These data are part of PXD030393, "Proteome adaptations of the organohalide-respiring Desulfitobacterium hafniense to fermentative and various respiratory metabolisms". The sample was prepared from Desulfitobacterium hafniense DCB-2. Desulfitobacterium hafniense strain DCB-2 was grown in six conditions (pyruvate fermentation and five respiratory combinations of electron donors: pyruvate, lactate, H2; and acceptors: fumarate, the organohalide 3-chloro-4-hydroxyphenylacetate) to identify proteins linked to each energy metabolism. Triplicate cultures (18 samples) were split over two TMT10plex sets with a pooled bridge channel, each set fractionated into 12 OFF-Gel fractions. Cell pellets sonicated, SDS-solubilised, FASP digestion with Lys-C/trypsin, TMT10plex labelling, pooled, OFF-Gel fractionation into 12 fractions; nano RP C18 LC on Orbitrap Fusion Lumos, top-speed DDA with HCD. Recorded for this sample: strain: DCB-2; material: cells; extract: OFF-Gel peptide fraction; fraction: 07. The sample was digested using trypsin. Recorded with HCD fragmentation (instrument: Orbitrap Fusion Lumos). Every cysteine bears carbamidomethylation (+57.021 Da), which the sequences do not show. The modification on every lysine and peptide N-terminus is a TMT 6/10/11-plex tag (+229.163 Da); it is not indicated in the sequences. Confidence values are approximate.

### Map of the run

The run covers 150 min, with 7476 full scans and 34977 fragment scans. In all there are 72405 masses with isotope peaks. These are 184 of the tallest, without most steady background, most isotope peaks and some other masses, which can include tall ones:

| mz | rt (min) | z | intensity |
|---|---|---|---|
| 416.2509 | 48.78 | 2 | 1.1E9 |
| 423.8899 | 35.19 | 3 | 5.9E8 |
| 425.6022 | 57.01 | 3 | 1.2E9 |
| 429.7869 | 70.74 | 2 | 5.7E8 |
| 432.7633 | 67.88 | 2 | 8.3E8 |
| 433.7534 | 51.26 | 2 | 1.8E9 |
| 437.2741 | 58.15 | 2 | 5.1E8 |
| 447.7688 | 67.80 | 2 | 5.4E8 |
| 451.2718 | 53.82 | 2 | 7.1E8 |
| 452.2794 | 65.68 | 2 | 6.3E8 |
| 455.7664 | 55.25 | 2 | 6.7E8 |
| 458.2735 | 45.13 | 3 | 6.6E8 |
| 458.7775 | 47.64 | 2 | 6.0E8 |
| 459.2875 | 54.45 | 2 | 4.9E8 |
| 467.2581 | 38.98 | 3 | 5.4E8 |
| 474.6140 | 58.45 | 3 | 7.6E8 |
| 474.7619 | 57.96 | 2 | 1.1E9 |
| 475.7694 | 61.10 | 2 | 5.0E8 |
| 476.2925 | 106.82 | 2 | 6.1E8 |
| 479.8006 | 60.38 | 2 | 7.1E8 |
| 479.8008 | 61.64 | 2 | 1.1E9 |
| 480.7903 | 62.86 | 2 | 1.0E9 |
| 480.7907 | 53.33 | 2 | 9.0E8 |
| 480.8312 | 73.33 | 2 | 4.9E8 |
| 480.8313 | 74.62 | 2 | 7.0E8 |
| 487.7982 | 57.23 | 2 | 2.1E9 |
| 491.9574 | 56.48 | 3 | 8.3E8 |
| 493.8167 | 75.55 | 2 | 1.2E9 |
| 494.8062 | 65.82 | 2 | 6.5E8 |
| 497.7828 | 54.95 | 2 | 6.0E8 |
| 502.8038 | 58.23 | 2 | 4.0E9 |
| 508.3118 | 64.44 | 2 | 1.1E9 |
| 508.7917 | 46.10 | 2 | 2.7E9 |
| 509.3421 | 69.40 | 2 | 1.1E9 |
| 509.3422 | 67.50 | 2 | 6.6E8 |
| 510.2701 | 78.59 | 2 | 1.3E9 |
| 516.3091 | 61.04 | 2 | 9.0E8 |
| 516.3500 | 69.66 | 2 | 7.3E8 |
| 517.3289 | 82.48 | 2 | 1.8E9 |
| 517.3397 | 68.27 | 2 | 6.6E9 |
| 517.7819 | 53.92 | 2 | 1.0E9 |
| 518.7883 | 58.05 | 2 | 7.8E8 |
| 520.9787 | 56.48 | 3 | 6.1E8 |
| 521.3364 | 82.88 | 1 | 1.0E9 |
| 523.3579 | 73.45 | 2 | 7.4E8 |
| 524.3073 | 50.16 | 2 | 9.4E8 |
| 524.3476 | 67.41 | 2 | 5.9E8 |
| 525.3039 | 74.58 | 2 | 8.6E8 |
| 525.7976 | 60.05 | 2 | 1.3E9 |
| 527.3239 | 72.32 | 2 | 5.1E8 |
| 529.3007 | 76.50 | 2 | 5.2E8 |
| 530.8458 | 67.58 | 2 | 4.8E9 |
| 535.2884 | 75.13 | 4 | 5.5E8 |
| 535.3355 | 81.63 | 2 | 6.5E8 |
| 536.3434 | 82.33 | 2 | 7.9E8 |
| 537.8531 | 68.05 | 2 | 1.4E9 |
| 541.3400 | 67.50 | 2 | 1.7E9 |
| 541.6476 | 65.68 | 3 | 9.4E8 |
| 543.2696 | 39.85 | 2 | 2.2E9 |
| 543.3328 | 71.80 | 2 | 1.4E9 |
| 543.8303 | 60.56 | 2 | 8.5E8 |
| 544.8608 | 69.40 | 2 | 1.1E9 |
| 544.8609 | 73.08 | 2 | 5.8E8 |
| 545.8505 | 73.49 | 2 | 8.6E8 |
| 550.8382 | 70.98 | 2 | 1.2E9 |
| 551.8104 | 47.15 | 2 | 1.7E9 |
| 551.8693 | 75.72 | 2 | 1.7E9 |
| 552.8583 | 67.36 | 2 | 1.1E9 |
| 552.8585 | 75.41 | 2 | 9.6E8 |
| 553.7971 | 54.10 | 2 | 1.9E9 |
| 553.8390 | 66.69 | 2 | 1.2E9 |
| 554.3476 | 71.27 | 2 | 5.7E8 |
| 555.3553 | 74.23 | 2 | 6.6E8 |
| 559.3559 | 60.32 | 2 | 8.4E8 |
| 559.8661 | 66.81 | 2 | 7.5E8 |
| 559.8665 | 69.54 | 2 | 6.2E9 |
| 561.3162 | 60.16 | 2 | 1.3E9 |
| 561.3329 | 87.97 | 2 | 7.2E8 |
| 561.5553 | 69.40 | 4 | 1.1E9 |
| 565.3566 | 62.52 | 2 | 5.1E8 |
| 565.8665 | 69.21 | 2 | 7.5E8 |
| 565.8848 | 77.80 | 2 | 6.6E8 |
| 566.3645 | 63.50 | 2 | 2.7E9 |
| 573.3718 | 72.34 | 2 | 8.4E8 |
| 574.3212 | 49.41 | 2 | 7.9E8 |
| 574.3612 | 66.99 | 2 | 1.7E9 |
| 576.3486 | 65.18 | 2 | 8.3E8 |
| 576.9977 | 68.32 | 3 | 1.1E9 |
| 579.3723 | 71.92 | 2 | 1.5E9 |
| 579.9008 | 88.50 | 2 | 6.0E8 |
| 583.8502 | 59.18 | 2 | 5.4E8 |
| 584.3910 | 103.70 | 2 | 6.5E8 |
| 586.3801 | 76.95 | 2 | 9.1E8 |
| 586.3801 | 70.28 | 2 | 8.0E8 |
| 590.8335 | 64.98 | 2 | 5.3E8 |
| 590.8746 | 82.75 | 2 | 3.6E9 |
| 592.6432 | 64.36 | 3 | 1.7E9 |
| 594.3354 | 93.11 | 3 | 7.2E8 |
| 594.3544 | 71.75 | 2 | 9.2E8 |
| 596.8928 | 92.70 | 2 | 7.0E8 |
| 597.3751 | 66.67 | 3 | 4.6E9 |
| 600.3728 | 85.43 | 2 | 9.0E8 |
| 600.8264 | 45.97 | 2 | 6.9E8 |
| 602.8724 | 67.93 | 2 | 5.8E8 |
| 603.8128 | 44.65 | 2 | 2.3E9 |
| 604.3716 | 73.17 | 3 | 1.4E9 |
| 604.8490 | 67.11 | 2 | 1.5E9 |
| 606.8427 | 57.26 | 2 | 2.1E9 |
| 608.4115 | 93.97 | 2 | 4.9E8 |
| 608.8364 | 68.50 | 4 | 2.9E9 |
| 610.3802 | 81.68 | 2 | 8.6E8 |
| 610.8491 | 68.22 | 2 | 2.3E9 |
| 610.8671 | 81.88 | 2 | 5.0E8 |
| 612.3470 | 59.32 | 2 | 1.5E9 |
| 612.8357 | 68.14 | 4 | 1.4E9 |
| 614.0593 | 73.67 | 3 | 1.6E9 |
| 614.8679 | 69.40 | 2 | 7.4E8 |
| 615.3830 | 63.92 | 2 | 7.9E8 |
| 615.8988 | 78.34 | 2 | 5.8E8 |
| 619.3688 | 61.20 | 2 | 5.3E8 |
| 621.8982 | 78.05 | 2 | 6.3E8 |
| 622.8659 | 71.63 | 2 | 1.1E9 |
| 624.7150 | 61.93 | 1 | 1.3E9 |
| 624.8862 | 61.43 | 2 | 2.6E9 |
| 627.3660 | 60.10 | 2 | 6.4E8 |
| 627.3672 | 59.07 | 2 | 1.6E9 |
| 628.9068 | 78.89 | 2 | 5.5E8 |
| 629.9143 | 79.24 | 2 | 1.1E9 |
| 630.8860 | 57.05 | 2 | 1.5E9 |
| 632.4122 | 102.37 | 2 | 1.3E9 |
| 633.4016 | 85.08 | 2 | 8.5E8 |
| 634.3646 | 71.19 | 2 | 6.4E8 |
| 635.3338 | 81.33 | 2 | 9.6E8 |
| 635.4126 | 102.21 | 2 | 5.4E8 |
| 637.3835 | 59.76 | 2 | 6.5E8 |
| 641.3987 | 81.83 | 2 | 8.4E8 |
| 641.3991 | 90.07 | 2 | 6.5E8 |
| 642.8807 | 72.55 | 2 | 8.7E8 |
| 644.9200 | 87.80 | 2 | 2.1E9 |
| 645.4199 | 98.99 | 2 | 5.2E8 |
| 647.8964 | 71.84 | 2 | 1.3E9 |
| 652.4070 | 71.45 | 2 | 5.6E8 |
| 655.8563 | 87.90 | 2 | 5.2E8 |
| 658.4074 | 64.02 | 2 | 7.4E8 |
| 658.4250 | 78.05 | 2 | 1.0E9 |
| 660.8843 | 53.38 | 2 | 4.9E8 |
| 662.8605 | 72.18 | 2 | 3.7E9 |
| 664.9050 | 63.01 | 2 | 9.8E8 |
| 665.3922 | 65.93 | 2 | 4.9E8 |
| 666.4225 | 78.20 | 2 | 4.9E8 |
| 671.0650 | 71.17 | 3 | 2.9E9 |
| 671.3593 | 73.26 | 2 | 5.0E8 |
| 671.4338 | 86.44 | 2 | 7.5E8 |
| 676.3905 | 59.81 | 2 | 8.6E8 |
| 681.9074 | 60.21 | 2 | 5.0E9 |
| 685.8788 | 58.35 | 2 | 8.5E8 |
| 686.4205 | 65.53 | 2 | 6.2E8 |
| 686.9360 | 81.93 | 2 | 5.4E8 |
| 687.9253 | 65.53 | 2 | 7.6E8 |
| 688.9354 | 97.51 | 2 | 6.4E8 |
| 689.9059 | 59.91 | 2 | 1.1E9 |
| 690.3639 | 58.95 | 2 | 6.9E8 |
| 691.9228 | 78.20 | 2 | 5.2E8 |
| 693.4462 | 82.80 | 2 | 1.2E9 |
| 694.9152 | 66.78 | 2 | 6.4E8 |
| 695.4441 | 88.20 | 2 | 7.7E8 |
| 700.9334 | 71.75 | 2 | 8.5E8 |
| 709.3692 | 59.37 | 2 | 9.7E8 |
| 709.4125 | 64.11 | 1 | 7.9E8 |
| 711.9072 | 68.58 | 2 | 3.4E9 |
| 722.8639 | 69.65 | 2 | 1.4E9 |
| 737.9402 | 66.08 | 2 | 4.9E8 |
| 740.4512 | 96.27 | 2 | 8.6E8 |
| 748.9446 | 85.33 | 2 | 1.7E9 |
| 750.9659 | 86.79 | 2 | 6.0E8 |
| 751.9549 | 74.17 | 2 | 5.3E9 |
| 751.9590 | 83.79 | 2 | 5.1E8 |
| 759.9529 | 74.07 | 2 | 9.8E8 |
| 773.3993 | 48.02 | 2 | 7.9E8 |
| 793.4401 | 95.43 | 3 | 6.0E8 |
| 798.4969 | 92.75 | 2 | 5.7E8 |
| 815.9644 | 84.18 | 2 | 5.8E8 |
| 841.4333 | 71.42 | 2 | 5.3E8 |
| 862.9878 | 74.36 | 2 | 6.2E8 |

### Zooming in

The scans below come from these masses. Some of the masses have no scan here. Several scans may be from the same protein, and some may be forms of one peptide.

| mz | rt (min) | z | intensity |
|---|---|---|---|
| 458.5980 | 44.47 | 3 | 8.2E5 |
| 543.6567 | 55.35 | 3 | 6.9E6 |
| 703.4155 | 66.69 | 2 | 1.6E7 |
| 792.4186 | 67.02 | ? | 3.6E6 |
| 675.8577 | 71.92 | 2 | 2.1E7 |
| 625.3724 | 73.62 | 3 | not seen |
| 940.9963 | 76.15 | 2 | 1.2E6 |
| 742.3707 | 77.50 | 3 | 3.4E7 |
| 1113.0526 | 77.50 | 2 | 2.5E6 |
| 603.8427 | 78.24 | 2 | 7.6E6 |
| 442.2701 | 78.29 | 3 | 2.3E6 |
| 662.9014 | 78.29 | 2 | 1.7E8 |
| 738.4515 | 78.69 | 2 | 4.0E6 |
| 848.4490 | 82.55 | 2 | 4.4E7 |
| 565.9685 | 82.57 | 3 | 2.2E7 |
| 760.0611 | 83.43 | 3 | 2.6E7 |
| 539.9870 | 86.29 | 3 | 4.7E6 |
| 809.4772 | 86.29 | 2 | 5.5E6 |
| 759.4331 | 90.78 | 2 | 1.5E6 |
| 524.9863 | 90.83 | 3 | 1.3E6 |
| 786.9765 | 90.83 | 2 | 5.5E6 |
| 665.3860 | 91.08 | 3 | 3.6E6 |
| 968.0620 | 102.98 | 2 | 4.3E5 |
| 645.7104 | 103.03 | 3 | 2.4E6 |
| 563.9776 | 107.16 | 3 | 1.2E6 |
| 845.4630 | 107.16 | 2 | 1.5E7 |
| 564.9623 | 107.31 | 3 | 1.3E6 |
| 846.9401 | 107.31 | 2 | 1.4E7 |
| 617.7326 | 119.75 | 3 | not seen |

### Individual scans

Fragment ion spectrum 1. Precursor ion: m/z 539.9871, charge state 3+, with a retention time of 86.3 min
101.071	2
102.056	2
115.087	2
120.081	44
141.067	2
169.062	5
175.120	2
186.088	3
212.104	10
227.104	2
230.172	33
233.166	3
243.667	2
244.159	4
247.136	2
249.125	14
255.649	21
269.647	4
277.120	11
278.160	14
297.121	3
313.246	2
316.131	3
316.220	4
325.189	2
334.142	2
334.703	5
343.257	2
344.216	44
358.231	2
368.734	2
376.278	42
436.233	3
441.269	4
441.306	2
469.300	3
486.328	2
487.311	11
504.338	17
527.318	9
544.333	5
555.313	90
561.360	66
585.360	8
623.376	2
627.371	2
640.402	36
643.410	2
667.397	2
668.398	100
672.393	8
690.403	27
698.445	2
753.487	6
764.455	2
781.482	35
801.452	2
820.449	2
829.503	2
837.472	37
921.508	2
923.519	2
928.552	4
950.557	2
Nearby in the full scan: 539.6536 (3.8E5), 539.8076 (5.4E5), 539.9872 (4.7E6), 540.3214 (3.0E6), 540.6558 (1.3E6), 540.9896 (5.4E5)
Labelled peaks:
m/z 668.398: b4
m/z 555.313: b3
m/z 561.360: y3
m/z 344.216: b1
m/z 120.081: imm(F)
m/z 376.278: y1
m/z 837.472: y5
m/z 640.402: a4
m/z 781.482: b5
m/z 230.172: cleaved tag
m/z 690.403: y4
m/z 504.338: y2
m/z 249.125: FE-CO internal
m/z 277.120: FE internal
m/z 487.311: y2-NH3
m/z 212.104: PN internal
m/z 527.318: a3
m/z 672.393: y4-H2O
m/z 753.487: a5
m/z 544.333: y3-NH3
m/z 244.159: y2-NH3^2
m/z 441.269: b2
m/z 928.552: b6
m/z 316.220: a1
m/z 186.088: GQ internal
m/z 316.131: FEG-H2O internal
m/z 102.056: imm(E)
m/z 325.189: PNL internal
m/z 820.449: y5-NH3
m/z 950.557: y6
m/z 486.328: y2-H2O
m/z 101.071: imm(Q)
m/z 764.455: b5-NH3
m/z 334.142: FEG internal
Best hit: NPNLIFEGQK
Estimated confidence: 99%

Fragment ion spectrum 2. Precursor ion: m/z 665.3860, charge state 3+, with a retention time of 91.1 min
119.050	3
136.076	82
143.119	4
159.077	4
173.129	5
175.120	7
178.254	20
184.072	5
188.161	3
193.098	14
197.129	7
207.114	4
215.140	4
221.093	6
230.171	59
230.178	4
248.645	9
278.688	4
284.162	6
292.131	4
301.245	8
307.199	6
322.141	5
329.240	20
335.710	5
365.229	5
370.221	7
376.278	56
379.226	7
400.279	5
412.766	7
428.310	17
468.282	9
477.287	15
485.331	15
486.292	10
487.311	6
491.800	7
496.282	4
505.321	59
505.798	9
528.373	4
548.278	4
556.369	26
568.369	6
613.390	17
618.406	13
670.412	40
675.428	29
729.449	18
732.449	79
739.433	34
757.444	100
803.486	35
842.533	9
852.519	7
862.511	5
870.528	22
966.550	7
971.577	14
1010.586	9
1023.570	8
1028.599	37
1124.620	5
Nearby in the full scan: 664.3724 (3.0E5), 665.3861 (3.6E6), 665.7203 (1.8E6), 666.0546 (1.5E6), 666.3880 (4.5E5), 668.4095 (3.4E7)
Labelled peaks:
m/z 757.444: b7
m/z 136.076: imm(Y)
m/z 732.449: y5
m/z 505.321: y2
m/z 230.171: cleaved tag
m/z 376.278: y1
m/z 670.412: b6
m/z 1028.599: b10
m/z 803.486: y6
m/z 739.433: b7-H2O
m/z 675.428: y4
m/z 556.369: b4
m/z 870.528: b8
m/z 329.240: b1
m/z 729.449: a7
m/z 613.390: b5
m/z 428.310: b2
m/z 485.331: b3
m/z 971.577: b9
m/z 193.098: GY-CO internal
m/z 618.406: y3
m/z 1010.586: b10-H2O
m/z 842.533: a8
m/z 1023.570: y8
m/z 301.245: a1
m/z 852.519: b8-H2O
m/z 197.129: LT-H2O internal
m/z 966.550: y7
m/z 487.311: y2-H2O
m/z 221.093: GY internal
m/z 322.141: TGY internal
m/z 1124.620: y9
m/z 292.131: GYA internal
m/z 159.077: TG internal
m/z 528.373: a4
m/z 215.140: LT internal
Best hit: VVGAGGSLTGYAGGLEK
Estimated confidence: 99%

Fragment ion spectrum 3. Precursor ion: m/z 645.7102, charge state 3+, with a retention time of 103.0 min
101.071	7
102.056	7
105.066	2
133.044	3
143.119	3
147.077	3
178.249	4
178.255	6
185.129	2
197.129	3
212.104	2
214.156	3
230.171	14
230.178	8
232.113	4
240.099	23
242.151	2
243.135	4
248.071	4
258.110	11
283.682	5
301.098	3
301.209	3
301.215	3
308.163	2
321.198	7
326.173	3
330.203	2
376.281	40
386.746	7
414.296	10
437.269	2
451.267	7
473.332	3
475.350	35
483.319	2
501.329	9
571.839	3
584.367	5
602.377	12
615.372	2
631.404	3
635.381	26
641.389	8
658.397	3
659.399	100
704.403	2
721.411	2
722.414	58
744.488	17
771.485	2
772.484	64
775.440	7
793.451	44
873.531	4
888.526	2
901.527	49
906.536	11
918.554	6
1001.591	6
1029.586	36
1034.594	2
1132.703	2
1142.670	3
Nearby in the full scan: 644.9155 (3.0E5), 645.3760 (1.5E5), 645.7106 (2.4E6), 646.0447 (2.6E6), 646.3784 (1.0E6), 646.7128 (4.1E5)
Labelled peaks:
m/z 659.399: b5
m/z 772.484: b6
m/z 722.414: y4
m/z 901.527: b7
m/z 793.451: y5
m/z 376.281: y1
m/z 1029.586: b8
m/z 475.350: y2
m/z 635.381: y3
m/z 240.099: EQ-H2O internal
m/z 744.488: a6
m/z 230.171: cleaved tag
m/z 602.377: b4
m/z 258.110: EQ internal
m/z 906.536: y6
m/z 414.296: b2
m/z 501.329: b3
m/z 641.389: b5-H2O
m/z 102.056: imm(E)
m/z 775.440: y5-H2O
m/z 101.071: imm(Q)
m/z 1001.591: a8
m/z 584.367: b4-H2O
m/z 248.071: SC internal
m/z 243.135: IE internal
m/z 873.531: a7
m/z 214.156: QL-CO internal
m/z 631.404: a5
m/z 301.209: b1
m/z 473.332: a3
m/z 133.044: imm(C(cam))
m/z 1142.670: b9
m/z 888.526: y6-H2O
m/z 185.129: LA internal
m/z 704.403: y4-H2O
m/z 242.151: QL internal
m/z 483.319: b3-H2O
m/z 1034.594: y7
Best hit: ALSTGIEQLASCVK
Estimated confidence: 99%

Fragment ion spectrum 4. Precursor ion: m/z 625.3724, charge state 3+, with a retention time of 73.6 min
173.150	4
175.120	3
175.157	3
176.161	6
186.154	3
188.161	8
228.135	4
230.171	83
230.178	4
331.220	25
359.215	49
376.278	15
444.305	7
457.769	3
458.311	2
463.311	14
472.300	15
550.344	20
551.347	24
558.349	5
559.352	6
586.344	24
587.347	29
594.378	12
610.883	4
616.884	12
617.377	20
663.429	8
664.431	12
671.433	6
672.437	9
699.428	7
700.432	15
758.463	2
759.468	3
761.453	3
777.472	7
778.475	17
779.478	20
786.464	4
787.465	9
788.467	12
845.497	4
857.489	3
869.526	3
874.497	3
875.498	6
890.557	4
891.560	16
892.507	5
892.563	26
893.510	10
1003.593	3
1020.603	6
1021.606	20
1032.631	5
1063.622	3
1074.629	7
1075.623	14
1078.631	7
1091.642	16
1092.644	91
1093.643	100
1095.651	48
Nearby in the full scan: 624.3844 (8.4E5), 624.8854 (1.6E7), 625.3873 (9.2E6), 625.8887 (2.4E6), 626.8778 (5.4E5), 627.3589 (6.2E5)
Labelled peaks: no ion series assigned
Best hit: no reliable match
Several fragments fit a peptide of similar m/z: ELNLSSK, 2+, precursor 624.89. Ions: y1 376.278, y2 463.311, b2 472.300, y3 550.344, b3 586.344, y4 663.429, b4 699.428, y5 777.472, y6 890.557

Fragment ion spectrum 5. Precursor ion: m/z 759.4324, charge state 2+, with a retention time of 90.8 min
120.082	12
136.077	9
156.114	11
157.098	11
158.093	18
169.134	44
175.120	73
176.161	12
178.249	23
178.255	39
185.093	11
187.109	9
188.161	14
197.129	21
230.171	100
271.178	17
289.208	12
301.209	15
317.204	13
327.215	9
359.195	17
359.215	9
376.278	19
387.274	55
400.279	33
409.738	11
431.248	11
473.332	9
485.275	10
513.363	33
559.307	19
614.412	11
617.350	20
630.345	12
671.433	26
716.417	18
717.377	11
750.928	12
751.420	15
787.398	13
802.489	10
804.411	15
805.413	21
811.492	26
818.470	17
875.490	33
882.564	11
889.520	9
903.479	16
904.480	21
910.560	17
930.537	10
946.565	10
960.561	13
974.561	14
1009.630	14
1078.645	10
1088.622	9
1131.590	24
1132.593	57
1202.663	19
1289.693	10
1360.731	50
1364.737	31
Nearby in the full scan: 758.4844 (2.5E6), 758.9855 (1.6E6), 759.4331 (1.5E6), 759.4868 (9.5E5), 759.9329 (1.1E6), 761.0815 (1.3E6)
Labelled peaks:
m/z 230.171: cleaved tag
m/z 175.120: y1
m/z 387.274: y3
m/z 1131.590: b9
m/z 559.307: b3
m/z 158.093: y1-NH3
m/z 271.178: y2-NH3
m/z 903.479: b7
m/z 804.411: b6
m/z 317.204: b1
m/z 630.345: b4
m/z 289.208: a1
m/z 717.377: b5
m/z 431.248: b2
m/z 485.275: y4-NH3
Best hit: SNQASSVLDVLR
Estimated confidence: 99%

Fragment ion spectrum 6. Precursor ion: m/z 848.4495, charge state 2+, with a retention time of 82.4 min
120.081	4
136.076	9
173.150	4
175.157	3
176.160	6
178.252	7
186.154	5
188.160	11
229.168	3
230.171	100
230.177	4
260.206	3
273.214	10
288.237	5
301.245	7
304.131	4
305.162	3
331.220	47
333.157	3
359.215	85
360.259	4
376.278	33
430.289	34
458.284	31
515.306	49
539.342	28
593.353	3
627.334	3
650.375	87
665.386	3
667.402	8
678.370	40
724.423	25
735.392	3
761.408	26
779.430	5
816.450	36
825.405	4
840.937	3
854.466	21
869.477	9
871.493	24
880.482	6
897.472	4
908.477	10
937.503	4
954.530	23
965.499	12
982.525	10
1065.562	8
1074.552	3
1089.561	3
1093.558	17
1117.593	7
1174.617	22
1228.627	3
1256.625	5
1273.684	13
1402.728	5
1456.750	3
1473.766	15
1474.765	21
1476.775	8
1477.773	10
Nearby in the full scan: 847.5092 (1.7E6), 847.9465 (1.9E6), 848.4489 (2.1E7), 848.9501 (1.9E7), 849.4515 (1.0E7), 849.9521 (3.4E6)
Labelled peaks:
m/z 230.171: cleaved tag
m/z 650.375: y3-NH3
m/z 359.215: b1
m/z 515.306: b3
m/z 331.220: a1
m/z 678.370: b4
m/z 816.450: prec-CH4SO^2
m/z 430.289: a2
m/z 376.278: y1
m/z 458.284: b2
m/z 539.342: y2
m/z 761.408: b5-CH4SO
m/z 724.423: y4
m/z 871.493: y5
m/z 954.530: y6-CH4SO
m/z 1174.617: y8-CH4SO
m/z 854.466: y5-NH3
m/z 1093.558: b8-CH4SO
m/z 1273.684: y9-CH4SO
m/z 965.499: b7-CH4SO
m/z 908.477: b6-CH4SO
m/z 136.076: imm(Y)
m/z 667.402: y3
m/z 1117.593: y7-CH4SO
m/z 1256.625: b9-CH4SO
m/z 120.081: imm(F)
m/z 825.405: b5
m/z 333.157: FGQ internal
Best hit: EVGYM[+15.9949]FGQYK
Estimated confidence: 99%

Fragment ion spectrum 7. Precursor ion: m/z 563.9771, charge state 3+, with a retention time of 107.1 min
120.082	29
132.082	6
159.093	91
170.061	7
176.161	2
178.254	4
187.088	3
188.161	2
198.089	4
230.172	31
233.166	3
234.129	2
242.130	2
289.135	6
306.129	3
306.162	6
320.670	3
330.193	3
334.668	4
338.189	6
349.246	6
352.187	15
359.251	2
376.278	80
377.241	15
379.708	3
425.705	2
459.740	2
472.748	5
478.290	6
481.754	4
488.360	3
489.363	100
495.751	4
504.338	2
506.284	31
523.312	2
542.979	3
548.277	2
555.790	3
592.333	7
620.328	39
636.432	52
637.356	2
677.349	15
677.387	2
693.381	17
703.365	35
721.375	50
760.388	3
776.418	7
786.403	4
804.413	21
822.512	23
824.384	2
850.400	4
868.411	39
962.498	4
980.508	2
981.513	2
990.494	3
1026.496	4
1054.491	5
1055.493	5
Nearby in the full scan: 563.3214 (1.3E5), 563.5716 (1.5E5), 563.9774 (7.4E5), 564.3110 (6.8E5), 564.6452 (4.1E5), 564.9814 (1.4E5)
Labelled peaks:
m/z 489.363: y2
m/z 159.093: imm(W)
m/z 376.278: y1
m/z 636.432: y3
m/z 721.375: b4
m/z 868.411: b5
m/z 620.328: b3
m/z 703.365: b4-H2O
m/z 230.172: cleaved tag
m/z 506.284: b2
m/z 120.082: imm(F)
m/z 822.512: y4
m/z 804.413: b5-CH4SO
m/z 693.381: a4
m/z 377.241: b1
m/z 592.333: a3
m/z 478.290: a2
m/z 349.246: a1
m/z 1055.493: b6 iso1
m/z 1054.491: b6
m/z 850.400: b5-H2O
m/z 1026.496: a6
m/z 990.494: b6-CH4SO
m/z 359.251: y1-NH3
Best hit: FENTM[+15.9949]WFLK
Estimated confidence: 99%

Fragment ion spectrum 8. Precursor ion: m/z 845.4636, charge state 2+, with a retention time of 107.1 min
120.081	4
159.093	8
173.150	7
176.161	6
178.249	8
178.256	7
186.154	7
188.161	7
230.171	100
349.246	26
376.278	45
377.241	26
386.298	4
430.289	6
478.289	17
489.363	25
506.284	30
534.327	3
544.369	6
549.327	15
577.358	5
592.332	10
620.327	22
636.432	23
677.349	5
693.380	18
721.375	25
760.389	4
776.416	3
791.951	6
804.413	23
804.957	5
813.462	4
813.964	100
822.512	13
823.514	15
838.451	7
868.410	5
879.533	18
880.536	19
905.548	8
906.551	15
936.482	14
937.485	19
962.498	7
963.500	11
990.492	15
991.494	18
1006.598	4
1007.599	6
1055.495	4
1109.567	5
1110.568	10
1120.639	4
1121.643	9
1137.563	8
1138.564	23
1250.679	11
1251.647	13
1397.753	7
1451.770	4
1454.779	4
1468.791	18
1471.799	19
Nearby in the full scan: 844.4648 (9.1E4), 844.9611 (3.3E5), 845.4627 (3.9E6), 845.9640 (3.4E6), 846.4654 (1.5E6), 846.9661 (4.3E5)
The same neutral mass as scan 7, in a different charge state and at about the same time. The peaks in common include scan 7's b2, b3, b4, b5, y1, y2, y3 and y4.
Labelled peaks:
m/z 230.171: cleaved tag
m/z 376.278: y1
m/z 506.284: b2
m/z 377.241: b1
m/z 349.246: a1
m/z 721.375: b4
m/z 489.363: y2
m/z 636.432: y3
m/z 804.413: b5-CH4SO
m/z 620.327: b3
m/z 693.380: a4
m/z 991.494: b6-CH4SO iso1
m/z 478.289: a2
m/z 990.492: b6-CH4SO
m/z 822.512: y4
m/z 592.332: a3
m/z 1137.563: b7-CH4SO
m/z 159.093: imm(W)
m/z 905.548: y5-CH4SO
m/z 868.410: b5
m/z 813.462: prec-CH4SO^2
m/z 1006.598: y6-CH4SO
m/z 1120.639: y7-CH4SO
m/z 120.081: imm(F)
Best hit: FENTM[+15.9949]WFLK
Estimated confidence: 99%

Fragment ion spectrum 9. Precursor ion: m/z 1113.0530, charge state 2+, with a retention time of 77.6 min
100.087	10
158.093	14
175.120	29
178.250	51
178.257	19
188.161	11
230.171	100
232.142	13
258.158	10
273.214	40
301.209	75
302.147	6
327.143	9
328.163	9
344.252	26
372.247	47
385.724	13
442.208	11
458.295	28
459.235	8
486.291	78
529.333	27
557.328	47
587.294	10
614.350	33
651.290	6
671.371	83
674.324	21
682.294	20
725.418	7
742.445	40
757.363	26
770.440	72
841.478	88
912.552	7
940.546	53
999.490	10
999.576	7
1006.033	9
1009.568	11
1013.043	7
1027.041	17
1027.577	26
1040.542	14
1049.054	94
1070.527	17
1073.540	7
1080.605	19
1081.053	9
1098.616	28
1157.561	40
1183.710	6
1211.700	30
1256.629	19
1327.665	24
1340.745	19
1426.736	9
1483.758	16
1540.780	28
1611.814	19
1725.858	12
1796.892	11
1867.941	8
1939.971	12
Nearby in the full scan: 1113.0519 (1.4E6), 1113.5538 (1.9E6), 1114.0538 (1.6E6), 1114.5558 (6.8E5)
Labelled peaks:
m/z 230.171: cleaved tag
m/z 841.478: b8
m/z 671.371: b6
m/z 486.291: b3
m/z 301.209: b1
m/z 770.440: b7
m/z 940.546: b9
m/z 372.247: b2
m/z 557.328: b4
m/z 273.214: a1
m/z 742.445: a7
m/z 614.350: b5
m/z 1211.700: b12
m/z 175.120: y1
m/z 458.295: a3
m/z 1098.616: b11
m/z 529.333: a4
m/z 344.252: a2
m/z 1027.577: b10
m/z 674.324: y6-CH4SO
m/z 1340.745: b13
m/z 1080.605: b11-H2O
m/z 158.093: y1-NH3
m/z 1009.568: b10-H2O
m/z 587.294: y5-CH4SO
m/z 258.158: y2-CH4SO
m/z 1081.053: prec-CH4SO^2
m/z 459.235: y4-CH4SO
m/z 912.552: a9
m/z 1183.710: a12
m/z 651.290: y5
Best hit: AANAGGVAVSALEM[+15.9949]SQNSM[+15.9949]R
Estimated confidence: 99%

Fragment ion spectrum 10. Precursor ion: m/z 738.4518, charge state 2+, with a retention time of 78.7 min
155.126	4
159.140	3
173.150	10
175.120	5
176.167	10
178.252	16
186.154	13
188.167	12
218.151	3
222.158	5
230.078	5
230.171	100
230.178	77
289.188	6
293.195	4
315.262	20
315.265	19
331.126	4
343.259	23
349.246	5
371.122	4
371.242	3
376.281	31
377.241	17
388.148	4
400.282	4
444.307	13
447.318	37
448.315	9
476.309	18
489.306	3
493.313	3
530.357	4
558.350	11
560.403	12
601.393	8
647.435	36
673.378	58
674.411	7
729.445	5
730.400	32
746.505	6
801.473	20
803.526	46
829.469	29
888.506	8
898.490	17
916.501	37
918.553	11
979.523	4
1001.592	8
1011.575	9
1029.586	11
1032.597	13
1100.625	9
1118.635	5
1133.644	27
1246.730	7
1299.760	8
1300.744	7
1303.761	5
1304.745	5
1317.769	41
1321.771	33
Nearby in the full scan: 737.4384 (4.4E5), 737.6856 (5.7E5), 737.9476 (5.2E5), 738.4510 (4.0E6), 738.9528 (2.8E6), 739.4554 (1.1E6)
Labelled peaks:
m/z 230.171: cleaved tag
m/z 673.378: b4
m/z 803.526: y6
m/z 447.318: y2
m/z 916.501: b7
m/z 647.435: y4
m/z 730.400: b5
m/z 376.281: y1
m/z 829.469: b6
m/z 1133.644: y9
m/z 343.259: b1
m/z 801.473: a6
m/z 315.262: a1
m/z 898.490: b7-H2O
m/z 444.307: b2
m/z 1032.597: y8
m/z 560.403: y3
m/z 1029.586: b8
m/z 558.350: b3
m/z 918.553: y7
m/z 1011.575: b8-H2O
m/z 1100.625: b9
m/z 888.506: a7
m/z 1001.592: a8
m/z 746.505: y5
m/z 729.445: prec-H2O^2
m/z 230.078: ND internal
m/z 530.357: a3
m/z 388.148: TNDG internal
m/z 331.126: TND internal
Best hit: ITNDGVSIAK
Estimated confidence: 99%

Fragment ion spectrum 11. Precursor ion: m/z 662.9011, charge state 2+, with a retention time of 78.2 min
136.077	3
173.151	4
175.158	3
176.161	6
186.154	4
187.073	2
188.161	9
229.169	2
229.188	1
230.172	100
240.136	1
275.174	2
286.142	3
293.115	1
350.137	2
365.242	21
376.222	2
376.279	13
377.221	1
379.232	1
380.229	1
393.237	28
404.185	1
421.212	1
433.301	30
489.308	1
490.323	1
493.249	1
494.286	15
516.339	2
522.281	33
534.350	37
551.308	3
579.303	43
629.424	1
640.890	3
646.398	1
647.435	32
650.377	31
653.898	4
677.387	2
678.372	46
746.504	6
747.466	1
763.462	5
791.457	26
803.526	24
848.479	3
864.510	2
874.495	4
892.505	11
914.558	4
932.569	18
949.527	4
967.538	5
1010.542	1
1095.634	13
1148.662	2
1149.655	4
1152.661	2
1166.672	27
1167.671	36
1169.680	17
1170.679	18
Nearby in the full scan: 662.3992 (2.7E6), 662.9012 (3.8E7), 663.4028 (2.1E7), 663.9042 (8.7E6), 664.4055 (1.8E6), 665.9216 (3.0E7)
Labelled peaks:
m/z 230.172: cleaved tag
m/z 678.372: b4
m/z 579.303: b3
m/z 534.350: y3
m/z 522.281: b2
m/z 647.435: y4
m/z 650.377: a4
m/z 433.301: y2
m/z 393.237: b1
m/z 791.457: b5
m/z 803.526: y6
m/z 365.242: a1
m/z 932.569: y7
m/z 494.286: a2
m/z 376.279: y1
m/z 892.505: b6
m/z 746.504: y5
m/z 763.462: a5
m/z 653.898: prec-H2O^2
m/z 874.495: b6-H2O
m/z 914.558: y7-H2O
m/z 949.527: b7
m/z 136.077: imm(Y)
m/z 551.308: a3
m/z 286.142: EGV internal
m/z 864.510: a6
m/z 187.073: EG internal
m/z 516.339: y3-H2O
m/z 629.424: y4-H2O
Best hit: YEGVLTGK
Estimated confidence: 99%

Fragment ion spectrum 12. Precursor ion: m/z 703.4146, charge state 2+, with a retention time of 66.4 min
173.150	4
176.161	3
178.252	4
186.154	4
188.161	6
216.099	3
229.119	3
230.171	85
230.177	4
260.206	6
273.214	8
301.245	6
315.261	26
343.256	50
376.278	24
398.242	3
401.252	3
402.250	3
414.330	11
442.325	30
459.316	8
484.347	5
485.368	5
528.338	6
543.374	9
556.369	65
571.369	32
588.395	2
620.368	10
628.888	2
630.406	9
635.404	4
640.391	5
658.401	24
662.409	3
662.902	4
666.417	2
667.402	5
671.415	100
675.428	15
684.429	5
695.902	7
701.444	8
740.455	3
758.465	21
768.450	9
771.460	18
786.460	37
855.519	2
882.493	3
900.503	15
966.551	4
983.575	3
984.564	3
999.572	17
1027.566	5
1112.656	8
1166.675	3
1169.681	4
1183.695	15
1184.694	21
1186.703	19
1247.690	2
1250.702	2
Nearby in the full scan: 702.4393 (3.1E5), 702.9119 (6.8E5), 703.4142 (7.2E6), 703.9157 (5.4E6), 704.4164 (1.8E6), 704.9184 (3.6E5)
Labelled peaks:
m/z 671.415: prec-CH4SO^2
m/z 230.171: cleaved tag
m/z 556.369: y3-CH4SO
m/z 343.256: b1
m/z 786.460: b5
m/z 571.369: b3
m/z 442.325: b2
m/z 315.261: a1
m/z 376.278: y1
m/z 658.401: b4
m/z 758.465: a5
m/z 771.460: y5-CH4SO
m/z 999.572: y7-CH4SO
m/z 900.503: y6-CH4SO
m/z 414.330: a2
m/z 620.368: y3
m/z 768.450: b5-H2O
m/z 543.374: a3
m/z 630.406: a4
m/z 459.316: y2-CH4SO
m/z 640.391: b4-H2O
m/z 684.429: y4-CH4SO
m/z 966.551: b7-CH4SO
Best hit: LVESQPM[+15.9949]K
Estimated confidence: 90%
Alternatives: LVESQP[+15.9949]MK, probability 5%
These differ only in where the modification sits.

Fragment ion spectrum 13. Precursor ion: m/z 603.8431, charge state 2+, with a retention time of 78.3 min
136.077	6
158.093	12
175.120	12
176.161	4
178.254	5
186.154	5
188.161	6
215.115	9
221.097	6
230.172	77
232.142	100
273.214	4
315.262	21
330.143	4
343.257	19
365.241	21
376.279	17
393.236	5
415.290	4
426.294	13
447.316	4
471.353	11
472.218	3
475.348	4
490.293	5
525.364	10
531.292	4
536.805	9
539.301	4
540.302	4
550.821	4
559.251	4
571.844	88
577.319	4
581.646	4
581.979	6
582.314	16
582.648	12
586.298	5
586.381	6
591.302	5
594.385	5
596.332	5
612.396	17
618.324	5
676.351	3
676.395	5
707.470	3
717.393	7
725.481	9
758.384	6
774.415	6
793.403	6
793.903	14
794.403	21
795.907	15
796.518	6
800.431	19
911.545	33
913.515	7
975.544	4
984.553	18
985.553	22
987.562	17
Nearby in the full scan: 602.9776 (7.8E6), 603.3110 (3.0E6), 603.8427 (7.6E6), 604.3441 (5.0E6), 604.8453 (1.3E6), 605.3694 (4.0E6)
Labelled peaks:
m/z 232.142: y2
m/z 571.844: prec-CH4SO^2
m/z 230.172: cleaved tag
m/z 911.545: b7-CH4SO
m/z 315.262: a1
m/z 343.257: b1
m/z 800.431: y8-CH4SO
m/z 612.396: b4-CH4SO
m/z 426.294: b2-CH4SO
m/z 175.120: y1
m/z 158.093: y1-NH3
m/z 525.364: b3-CH4SO
m/z 725.481: b5-CH4SO
m/z 215.115: y2-NH3
m/z 717.393: y7
m/z 796.518: b6-CH4SO
m/z 618.324: y6
m/z 676.395: b4
m/z 490.293: b2
m/z 330.143: y3-NH3
m/z 975.544: b7
m/z 531.292: y5
Best hit: LM[+15.9949]VSLADGR
Estimated confidence: 99%

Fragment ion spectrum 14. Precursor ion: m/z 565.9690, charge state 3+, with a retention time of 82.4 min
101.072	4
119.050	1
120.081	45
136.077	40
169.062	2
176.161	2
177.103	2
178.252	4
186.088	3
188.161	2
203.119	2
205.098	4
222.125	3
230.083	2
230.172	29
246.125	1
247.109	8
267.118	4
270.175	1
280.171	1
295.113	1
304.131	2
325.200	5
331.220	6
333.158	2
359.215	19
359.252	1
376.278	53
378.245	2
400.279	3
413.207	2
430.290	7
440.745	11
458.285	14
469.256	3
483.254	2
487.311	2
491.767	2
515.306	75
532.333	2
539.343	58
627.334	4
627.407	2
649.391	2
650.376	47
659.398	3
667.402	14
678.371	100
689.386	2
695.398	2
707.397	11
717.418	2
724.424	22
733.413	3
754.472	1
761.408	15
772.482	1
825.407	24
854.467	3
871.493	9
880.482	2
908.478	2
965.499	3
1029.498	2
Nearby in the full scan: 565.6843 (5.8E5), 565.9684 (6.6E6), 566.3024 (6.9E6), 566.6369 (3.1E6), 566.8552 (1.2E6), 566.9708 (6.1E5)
The same neutral mass as scan 6, in a different charge state and at about the same time. The peaks in common include scan 6's b3, b4, b5, y1, y2, y3, y4 and y5.
Labelled peaks:
m/z 678.371: b4
m/z 515.306: b3
m/z 539.343: y2
m/z 376.278: y1
m/z 650.376: y3-NH3
m/z 120.081: imm(F)
m/z 136.077: imm(Y)
m/z 230.172: cleaved tag
m/z 825.407: b5
m/z 724.424: y4
m/z 359.215: b1
m/z 761.408: b5-CH4SO
m/z 458.285: b2
m/z 667.402: y3
m/z 707.397: y4-NH3
m/z 871.493: y5
m/z 430.290: a2
m/z 331.220: a1
m/z 205.098: FG internal
m/z 267.118: M[+15.9949]F-CO internal
m/z 101.072: imm(Q)
m/z 965.499: b7-CH4SO
m/z 186.088: GQ internal
m/z 854.467: y5-NH3
m/z 649.391: y3-H2O
m/z 908.478: b6-CH4SO
m/z 333.158: FGQ internal
m/z 177.103: FG-CO internal
m/z 1029.498: b7
m/z 487.311: a3
m/z 295.113: M[+15.9949]F internal
m/z 359.252: y1-NH3
m/z 270.175: y2^2
Best hit: EVGYM[+15.9949]FGQYK
Estimated confidence: 99%

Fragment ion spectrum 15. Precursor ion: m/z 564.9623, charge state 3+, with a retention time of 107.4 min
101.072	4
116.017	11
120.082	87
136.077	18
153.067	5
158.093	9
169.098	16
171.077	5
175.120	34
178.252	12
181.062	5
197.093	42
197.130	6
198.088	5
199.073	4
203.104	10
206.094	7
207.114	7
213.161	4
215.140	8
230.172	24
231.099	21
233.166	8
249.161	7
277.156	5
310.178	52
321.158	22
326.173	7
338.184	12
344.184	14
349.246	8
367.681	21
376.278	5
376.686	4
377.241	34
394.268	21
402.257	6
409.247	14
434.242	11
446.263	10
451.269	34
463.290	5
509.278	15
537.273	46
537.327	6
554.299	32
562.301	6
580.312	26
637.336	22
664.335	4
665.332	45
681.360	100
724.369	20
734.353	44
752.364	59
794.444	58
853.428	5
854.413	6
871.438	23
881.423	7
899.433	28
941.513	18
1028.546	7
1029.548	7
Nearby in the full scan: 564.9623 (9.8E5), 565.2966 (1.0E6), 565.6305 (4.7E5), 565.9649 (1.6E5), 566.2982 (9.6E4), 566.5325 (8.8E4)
Labelled peaks:
m/z 681.360: y5
m/z 120.082: imm(F)
m/z 752.364: b4
m/z 794.444: y6
m/z 537.273: b2
m/z 665.332: b3
m/z 734.353: b4-H2O
m/z 377.241: b1
m/z 175.120: y1
m/z 451.269: y3
m/z 899.433: b5
m/z 580.312: y4
m/z 230.172: cleaved tag
m/z 871.438: a5
m/z 321.158: y2-NH3
m/z 637.336: a3
m/z 231.099: TE internal
m/z 724.369: a4
m/z 941.513: y7
m/z 136.077: imm(Y)
m/z 509.278: a2
m/z 344.184: ITE internal
m/z 338.184: y2
m/z 434.242: y3-NH3
m/z 203.104: TE-CO internal
m/z 158.093: y1-NH3
m/z 215.140: IT internal
m/z 349.246: a1
m/z 249.161: LY-CO internal
m/z 1029.548: y8 iso1
m/z 326.173: ITE-H2O internal
m/z 1028.546: y8
m/z 881.423: b5-H2O
m/z 197.130: IT-H2O internal
m/z 562.301: y4-H2O
m/z 277.156: LY internal
m/z 101.072: imm(Q)
m/z 664.335: y5-NH3
Best hit: FCQSFITELYR
Estimated confidence: 99%

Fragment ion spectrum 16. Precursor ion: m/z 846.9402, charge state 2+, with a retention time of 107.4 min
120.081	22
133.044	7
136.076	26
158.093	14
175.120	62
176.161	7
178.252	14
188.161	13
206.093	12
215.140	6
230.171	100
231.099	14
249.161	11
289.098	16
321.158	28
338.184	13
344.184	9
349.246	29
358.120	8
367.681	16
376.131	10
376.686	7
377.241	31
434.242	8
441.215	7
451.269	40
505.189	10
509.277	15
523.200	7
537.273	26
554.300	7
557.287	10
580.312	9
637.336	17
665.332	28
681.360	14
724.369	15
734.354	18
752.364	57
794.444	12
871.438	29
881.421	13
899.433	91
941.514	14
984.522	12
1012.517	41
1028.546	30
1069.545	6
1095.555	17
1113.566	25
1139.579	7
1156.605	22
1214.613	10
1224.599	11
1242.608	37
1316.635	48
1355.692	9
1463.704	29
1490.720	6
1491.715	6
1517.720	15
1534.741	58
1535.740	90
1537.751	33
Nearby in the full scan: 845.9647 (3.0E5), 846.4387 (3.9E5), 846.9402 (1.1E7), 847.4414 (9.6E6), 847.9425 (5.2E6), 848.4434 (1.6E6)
The same neutral mass as scan 15, in a different charge state and at about the same time. Shared peaks include scan 15's y1, y2, y3, y4, y5, y6, y7 and y8.
Labelled peaks:
m/z 230.171: cleaved tag
m/z 899.433: b5
m/z 175.120: y1
m/z 752.364: b4
m/z 1316.635: y10
m/z 1012.517: b6
m/z 451.269: y3
m/z 1242.608: b8
m/z 377.241: b1
m/z 1028.546: y8
m/z 349.246: a1
m/z 871.438: a5
m/z 665.332: b3
m/z 321.158: y2-NH3
m/z 136.076: imm(Y)
m/z 537.273: b2
m/z 1113.566: b7
m/z 120.081: imm(F)
m/z 1156.605: y9
m/z 734.354: b4-H2O
m/z 1095.555: b7-H2O
m/z 637.336: a3
m/z 289.098: CQ internal
m/z 509.277: a2
m/z 724.369: a4
m/z 941.514: y7
m/z 681.360: y5
m/z 231.099: TE internal
m/z 158.093: y1-NH3
m/z 338.184: y2
m/z 881.421: b5-H2O
m/z 794.444: y6
m/z 984.522: a6
m/z 1224.599: b8-H2O
m/z 376.131: CQS internal
m/z 1214.613: a8
m/z 344.184: ITE internal
m/z 580.312: y4
m/z 1355.692: b9
m/z 434.242: y3-NH3
m/z 358.120: CQS-H2O internal
m/z 1139.579: y9-NH3
m/z 523.200: CQSF internal
m/z 133.044: imm(C(cam))
m/z 215.140: IT internal
Best hit: FCQSFITELYR
Estimated confidence: 99%

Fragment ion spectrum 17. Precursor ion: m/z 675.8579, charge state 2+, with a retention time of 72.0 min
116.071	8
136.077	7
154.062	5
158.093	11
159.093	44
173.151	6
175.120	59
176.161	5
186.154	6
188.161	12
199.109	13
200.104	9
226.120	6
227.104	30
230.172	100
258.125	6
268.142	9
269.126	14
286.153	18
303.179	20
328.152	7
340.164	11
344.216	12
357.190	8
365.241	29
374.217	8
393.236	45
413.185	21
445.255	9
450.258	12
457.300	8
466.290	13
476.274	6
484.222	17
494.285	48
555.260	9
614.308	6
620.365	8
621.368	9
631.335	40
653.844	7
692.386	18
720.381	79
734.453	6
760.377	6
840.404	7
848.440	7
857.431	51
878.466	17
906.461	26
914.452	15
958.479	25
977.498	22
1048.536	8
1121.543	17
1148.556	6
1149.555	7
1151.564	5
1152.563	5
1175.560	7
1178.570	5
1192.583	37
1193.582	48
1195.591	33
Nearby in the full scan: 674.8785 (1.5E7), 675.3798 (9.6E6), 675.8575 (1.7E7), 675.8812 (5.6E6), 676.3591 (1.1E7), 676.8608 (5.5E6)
Labelled peaks:
m/z 230.172: cleaved tag
m/z 720.381: b4
m/z 175.120: y1
m/z 857.431: y7
m/z 494.285: b2
m/z 393.236: b1
m/z 159.093: imm(W)
m/z 631.335: y5
m/z 227.104: PE internal
m/z 365.241: a1
m/z 906.461: b5
m/z 958.479: y8
m/z 977.498: b6
m/z 413.185: PEW internal
m/z 303.179: y2
m/z 692.386: a4
m/z 286.153: y2-NH3
m/z 878.466: a5
m/z 484.222: PEWA internal
m/z 199.109: TP internal
m/z 466.290: a2
m/z 158.093: y1-NH3
m/z 445.255: y4
m/z 555.260: PEWAA internal
m/z 200.104: AQ internal
m/z 1048.536: b7
m/z 357.190: y3-NH3
m/z 374.217: y3
m/z 840.404: y7-NH3
m/z 136.077: imm(Y)
m/z 328.152: TPE internal
m/z 614.308: y5-NH3
m/z 760.377: y6
m/z 476.274: b2-H2O
m/z 258.125: WA internal
Best hit: YTPEWAAQR
Estimated confidence: 99%

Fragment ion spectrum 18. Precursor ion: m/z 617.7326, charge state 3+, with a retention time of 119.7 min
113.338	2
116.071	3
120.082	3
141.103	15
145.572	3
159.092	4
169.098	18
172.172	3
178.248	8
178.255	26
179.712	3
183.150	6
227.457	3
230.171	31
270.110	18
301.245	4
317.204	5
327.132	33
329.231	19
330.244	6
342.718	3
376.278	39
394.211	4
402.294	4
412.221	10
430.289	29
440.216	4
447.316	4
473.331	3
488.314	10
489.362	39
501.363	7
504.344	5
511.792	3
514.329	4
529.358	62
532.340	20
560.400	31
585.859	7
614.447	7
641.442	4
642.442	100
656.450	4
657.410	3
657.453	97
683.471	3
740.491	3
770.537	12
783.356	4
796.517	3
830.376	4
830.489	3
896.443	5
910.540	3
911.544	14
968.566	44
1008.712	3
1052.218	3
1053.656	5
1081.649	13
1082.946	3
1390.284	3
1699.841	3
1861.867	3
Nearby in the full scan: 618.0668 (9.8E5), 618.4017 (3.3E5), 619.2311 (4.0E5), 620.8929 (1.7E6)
Labelled peaks:
m/z 642.442: b4
m/z 657.453: y4
m/z 529.358: b3
m/z 968.566: b8
m/z 376.278: y1
m/z 489.362: y2
m/z 327.132: PGDG internal
m/z 230.171: cleaved tag
m/z 560.400: y3
m/z 430.289: b2
m/z 329.231: y4^2
m/z 270.110: PGD internal
m/z 169.098: PA internal
m/z 141.103: PA-CO internal
m/z 911.544: b7
m/z 1081.649: b9
m/z 770.537: y5
m/z 501.363: a3
m/z 614.447: a4
m/z 1053.656: a9
m/z 317.204: b1
m/z 440.216: PGDGL internal
m/z 402.294: a2
m/z 796.517: b6
Best hit: SLVLPGDGLLPALK
Estimated confidence: 99%

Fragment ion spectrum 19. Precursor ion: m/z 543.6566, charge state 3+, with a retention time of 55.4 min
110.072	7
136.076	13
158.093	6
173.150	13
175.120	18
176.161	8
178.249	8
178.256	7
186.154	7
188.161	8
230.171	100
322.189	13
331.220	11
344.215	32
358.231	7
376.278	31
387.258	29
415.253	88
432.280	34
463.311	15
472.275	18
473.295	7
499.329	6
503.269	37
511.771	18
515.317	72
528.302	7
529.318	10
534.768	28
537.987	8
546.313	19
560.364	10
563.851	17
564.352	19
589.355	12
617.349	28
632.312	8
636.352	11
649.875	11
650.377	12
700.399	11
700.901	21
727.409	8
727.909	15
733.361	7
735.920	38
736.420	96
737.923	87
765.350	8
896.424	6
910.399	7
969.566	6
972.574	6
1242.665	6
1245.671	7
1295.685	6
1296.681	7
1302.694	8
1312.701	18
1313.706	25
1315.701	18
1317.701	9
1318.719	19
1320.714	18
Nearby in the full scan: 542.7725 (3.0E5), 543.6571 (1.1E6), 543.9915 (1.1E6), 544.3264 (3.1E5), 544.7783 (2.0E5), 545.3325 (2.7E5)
Labelled peaks:
m/z 230.171: cleaved tag
m/z 503.269: b3
m/z 376.278: y1
m/z 564.352: y5^2 iso1
m/z 563.851: y5^2
m/z 136.076: imm(Y)
m/z 650.377: y7^2 iso1
m/z 331.220: b1
m/z 649.875: y7^2
m/z 632.312: b4
m/z 733.361: b5
m/z 499.329: y4^2
m/z 896.424: b6
Best hit: TGDETYKK
Estimated confidence: 90%

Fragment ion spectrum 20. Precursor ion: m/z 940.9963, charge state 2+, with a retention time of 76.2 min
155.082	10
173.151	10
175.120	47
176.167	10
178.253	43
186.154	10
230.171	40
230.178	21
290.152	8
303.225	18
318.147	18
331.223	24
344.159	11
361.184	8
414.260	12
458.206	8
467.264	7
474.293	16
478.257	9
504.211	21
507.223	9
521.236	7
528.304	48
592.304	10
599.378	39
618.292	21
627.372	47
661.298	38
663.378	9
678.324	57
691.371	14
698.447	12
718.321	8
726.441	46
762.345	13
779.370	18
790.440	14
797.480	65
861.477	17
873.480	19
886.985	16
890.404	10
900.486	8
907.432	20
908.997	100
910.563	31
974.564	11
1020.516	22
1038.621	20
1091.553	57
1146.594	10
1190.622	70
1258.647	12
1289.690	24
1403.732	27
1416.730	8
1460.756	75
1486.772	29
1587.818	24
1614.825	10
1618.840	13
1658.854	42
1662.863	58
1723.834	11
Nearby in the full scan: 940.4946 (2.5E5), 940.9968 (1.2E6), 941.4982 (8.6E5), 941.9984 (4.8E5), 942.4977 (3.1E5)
Labelled peaks:
m/z 908.997: prec-CH4SO^2
m/z 1190.622: y11
m/z 797.480: b6-CH4SO
m/z 1091.553: y10
m/z 678.324: y6
m/z 528.304: b3-CH4SO
m/z 627.372: b4-CH4SO
m/z 175.120: y1
m/z 726.441: b5-CH4SO
m/z 230.171: cleaved tag
m/z 661.298: y6-NH3
m/z 910.563: b7-CH4SO
m/z 1486.772: y14-CH4SO
m/z 1403.732: y13
m/z 331.223: b1
m/z 1289.690: y12
m/z 1020.516: y9
m/z 504.211: PGYGE internal
m/z 1038.621: b8-CH4SO
m/z 907.432: y8
m/z 303.225: a1
m/z 779.370: y7
m/z 318.147: PGY internal
m/z 861.477: b6
m/z 691.371: b4
m/z 790.440: b5
m/z 762.345: y7-NH3
m/z 414.260: b2-CH4SO
m/z 344.159: y3-NH3
m/z 974.564: b7
m/z 592.304: b3
m/z 890.404: y8-NH3
m/z 478.257: b2
m/z 663.378: a4
m/z 507.223: y4-NH3
m/z 361.184: y3
Best hit: TM[+15.9949]NVVAIQTPGYGER
Estimated confidence: 99%

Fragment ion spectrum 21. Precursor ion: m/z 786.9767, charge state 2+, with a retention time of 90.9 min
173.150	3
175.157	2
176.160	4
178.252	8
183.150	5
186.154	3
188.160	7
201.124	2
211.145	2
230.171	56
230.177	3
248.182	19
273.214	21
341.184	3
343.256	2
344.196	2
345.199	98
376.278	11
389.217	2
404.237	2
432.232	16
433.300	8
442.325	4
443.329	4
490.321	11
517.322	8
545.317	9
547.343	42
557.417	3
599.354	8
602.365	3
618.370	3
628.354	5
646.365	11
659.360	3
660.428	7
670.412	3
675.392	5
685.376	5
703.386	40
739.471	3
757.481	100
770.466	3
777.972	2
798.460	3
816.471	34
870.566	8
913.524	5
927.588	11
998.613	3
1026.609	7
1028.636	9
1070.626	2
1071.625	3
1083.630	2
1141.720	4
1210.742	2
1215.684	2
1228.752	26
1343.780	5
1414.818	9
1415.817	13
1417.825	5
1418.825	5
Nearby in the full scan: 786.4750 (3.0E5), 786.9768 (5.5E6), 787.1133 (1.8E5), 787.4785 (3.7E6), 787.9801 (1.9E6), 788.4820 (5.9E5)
Labelled peaks:
m/z 757.481: y6
m/z 345.199: b1
m/z 230.171: cleaved tag
m/z 547.343: y4
m/z 703.386: b5
m/z 816.471: b6
m/z 1228.752: y11
m/z 432.232: b2
m/z 927.588: y8
m/z 490.321: y3
m/z 376.278: y1
m/z 646.365: b4
m/z 545.317: b3
m/z 1028.636: y9
m/z 517.322: a3
m/z 433.300: y2
m/z 870.566: y7
m/z 660.428: y5
m/z 1026.609: b8
m/z 685.376: b5-H2O
m/z 183.150: LP-CO internal
m/z 913.524: b7
m/z 675.392: a5
m/z 628.354: b4-H2O
m/z 1141.720: y10
m/z 618.370: a4
m/z 798.460: b6-H2O
m/z 998.613: a8
m/z 201.124: SL internal
m/z 1210.742: y11-H2O
m/z 404.237: a2
m/z 777.972: prec-H2O^2
m/z 211.145: LP internal
m/z 1083.630: b9
Best hit: N[+0.9840]SLTGLPIGGGK
Estimated confidence: 99%

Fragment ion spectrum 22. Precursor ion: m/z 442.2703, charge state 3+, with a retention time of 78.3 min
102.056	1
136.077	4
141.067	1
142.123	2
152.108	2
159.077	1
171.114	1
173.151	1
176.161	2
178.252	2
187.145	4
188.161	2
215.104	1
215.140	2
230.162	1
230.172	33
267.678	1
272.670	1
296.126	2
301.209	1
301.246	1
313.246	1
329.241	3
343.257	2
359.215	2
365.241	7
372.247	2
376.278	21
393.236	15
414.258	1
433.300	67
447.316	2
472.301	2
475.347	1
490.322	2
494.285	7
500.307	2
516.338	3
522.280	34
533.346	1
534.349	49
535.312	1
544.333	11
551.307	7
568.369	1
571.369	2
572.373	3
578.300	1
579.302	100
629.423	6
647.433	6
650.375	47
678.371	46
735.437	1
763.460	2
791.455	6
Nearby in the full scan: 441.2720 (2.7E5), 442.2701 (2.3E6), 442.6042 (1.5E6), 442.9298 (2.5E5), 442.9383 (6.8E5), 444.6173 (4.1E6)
The same neutral mass as scan 11, at another charge and at about the same time. Recurring here: that scan's b2, b3, b4, b5, y1, y2, y3 and y4.
Labelled peaks:
m/z 579.302: b3
m/z 433.300: y2
m/z 534.349: y3
m/z 650.375: a4
m/z 678.371: b4
m/z 522.280: b2
m/z 230.172: cleaved tag
m/z 376.278: y1
m/z 393.236: b1
m/z 365.241: a1
m/z 494.285: a2
m/z 551.307: a3
m/z 629.423: y4-H2O
m/z 791.455: b5
m/z 647.433: y4
m/z 136.077: imm(Y)
m/z 187.145: LT-CO internal
m/z 516.338: y3-H2O
m/z 215.140: LT internal
m/z 763.460: a5
m/z 159.077: TG internal
m/z 141.067: TG-H2O internal
m/z 267.678: y3^2
m/z 102.056: imm(E)
Best hit: YEGVLTGK
Estimated confidence: 99%

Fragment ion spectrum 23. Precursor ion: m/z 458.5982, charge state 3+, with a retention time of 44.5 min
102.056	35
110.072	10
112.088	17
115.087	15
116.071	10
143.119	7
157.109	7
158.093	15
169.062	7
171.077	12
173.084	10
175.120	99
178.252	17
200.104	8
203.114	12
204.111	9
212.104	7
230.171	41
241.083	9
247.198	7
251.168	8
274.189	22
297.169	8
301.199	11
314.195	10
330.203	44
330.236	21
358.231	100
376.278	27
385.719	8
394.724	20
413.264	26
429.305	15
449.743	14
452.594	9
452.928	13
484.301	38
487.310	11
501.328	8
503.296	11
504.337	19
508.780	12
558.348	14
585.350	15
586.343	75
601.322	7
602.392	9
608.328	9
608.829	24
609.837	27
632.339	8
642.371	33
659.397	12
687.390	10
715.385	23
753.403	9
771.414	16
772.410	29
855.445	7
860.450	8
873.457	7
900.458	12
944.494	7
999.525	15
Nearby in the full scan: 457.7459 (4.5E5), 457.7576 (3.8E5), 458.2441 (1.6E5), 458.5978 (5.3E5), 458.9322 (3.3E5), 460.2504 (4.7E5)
Labelled peaks:
m/z 358.231: b1
m/z 175.120: y1
m/z 586.343: b3
m/z 330.203: y6^2
m/z 230.171: cleaved tag
m/z 484.301: y4-NH3
m/z 102.056: imm(E)
m/z 642.371: y6-NH3
m/z 772.410: b5
m/z 413.264: y3-NH3
m/z 715.385: b4
m/z 330.236: a1
m/z 394.724: y7^2
m/z 112.088: imm(R-NH3)
m/z 771.414: y7-NH3
m/z 429.305: a2
m/z 999.525: y9-NH3
m/z 158.093: y1-NH3
m/z 585.350: y5-NH3
m/z 558.348: a3
m/z 452.928: prec-H2O^3 iso1
m/z 659.397: y6
m/z 900.458: y8-NH3
m/z 508.780: y9^2
m/z 314.195: y2-NH3
m/z 687.390: prec^2
m/z 452.594: prec-H2O^3
m/z 501.328: y4
m/z 251.168: y4^2
m/z 385.719: y7-H2O^2
m/z 157.109: y1-H2O
m/z 855.445: b6-H2O
m/z 944.494: b7
m/z 873.457: b6
Best hit: QVEEGTAVRR
Estimated confidence: 99%

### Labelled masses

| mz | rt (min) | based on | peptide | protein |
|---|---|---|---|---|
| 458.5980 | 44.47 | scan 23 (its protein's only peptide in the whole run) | QVEEGTAVRR | nrdR (rests on one peptide) |
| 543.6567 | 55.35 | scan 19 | TGDETYKK | Cytochrome bd ubiquinol oxidase subunit I (B8G248) |
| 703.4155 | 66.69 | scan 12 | LVESQPM[+15.9949]K (site uncertain) | Cytochrome bd ubiquinol oxidase subunit I (B8G248) |
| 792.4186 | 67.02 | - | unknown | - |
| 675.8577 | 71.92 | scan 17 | YTPEWAAQR | 2-alkenal reductase (B8G0H3) |
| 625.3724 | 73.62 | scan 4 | unknown | - |
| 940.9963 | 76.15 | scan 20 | TM[+15.9949]NVVAIQTPGYGER | 60 kDa chaperonin (B8FW18) |
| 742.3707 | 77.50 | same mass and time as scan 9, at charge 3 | AANAGGVAVSALEM[+15.9949]SQNSM[+15.9949]R | Glutamate dehydrogenase (B8G0B1) |
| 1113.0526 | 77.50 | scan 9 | AANAGGVAVSALEM[+15.9949]SQNSM[+15.9949]R | Glutamate dehydrogenase (B8G0B1) |
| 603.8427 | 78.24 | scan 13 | LM[+15.9949]VSLADGR | 2-alkenal reductase (B8G0H3) |
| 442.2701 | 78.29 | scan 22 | YEGVLTGK | Glutamate dehydrogenase (B8G0B1) |
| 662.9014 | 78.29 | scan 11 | YEGVLTGK | Glutamate dehydrogenase (B8G0B1) |
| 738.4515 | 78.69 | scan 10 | ITNDGVSIAK | 60 kDa chaperonin (B8FW18) |
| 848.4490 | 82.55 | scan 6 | EVGYM[+15.9949]FGQYK | Glutamate dehydrogenase (B8G0B1) |
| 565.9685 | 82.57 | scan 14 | EVGYM[+15.9949]FGQYK | Glutamate dehydrogenase (B8G0B1) |
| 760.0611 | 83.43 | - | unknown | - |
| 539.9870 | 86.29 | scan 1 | NPNLIFEGQK | Peptidoglycan-binding LysM (B8FS48) |
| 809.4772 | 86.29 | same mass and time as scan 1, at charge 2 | NPNLIFEGQK | Peptidoglycan-binding LysM (B8FS48) |
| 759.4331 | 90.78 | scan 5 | SNQASSVLDVLR | HI0933 family protein (B8FT24) |
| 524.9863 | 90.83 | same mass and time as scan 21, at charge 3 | N[+0.9840]SLTGLPIGGGK | Glutamate dehydrogenase (B8G0B1) |
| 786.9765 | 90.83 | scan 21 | N[+0.9840]SLTGLPIGGGK | Glutamate dehydrogenase (B8G0B1) |
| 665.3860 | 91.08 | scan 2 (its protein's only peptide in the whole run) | VVGAGGSLTGYAGGLEK | Methylated-DNA--protein-cysteine methyltransferase (B8FS01) (rests on one peptide) |
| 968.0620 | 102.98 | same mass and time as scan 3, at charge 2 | ALSTGIEQLASCVK | 60 kDa chaperonin (B8FW18) |
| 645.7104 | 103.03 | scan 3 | ALSTGIEQLASCVK | 60 kDa chaperonin (B8FW18) |
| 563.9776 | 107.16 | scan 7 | FENTM[+15.9949]WFLK | Cytochrome bd ubiquinol oxidase subunit I (B8G248) |
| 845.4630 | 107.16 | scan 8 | FENTM[+15.9949]WFLK | Cytochrome bd ubiquinol oxidase subunit I (B8G248) |
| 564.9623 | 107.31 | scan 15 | FCQSFITELYR | Glutamate dehydrogenase (B8G0B1) |
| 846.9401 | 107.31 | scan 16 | FCQSFITELYR | Glutamate dehydrogenase (B8G0B1) |
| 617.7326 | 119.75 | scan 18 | SLVLPGDGLLPALK | Peptidoglycan-binding LysM (B8FS48) |

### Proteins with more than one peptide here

- Scans 1 and 18: 2 peptides of Peptidoglycan-binding LysM (Dhaf_2152, B8FS48). These scans cover residues 265-278 and 320-329 of its 334 residues.
- Scans 3, 10 and 20: 3 peptides of 60 kDa chaperonin (Dhaf_0740, B8FW18). These scans cover residues 14-27, 48-57 and 268-282 of its 523 residues.
- Scans 6, 9, 11, 14, 15, 16, 21 and 22: 5 peptides of Glutamate dehydrogenase (Dhaf_4852, B8G0B1). These scans cover residues 114-125, 143-153, 172-181, 187-194 and 367-386 of its 444 residues.
- Scans 7, 8, 12 and 19: 3 peptides of Cytochrome bd ubiquinol oxidase subunit I (Dhaf_1310, B8G248). These scans cover residues 42-49, 242-249 and 356-364 of its 462 residues.
- Scans 13 and 17: 2 peptides of 2-alkenal reductase (Dhaf_4915, B8G0H3). These scans cover residues 138-146 and 299-307 of its 385 residues.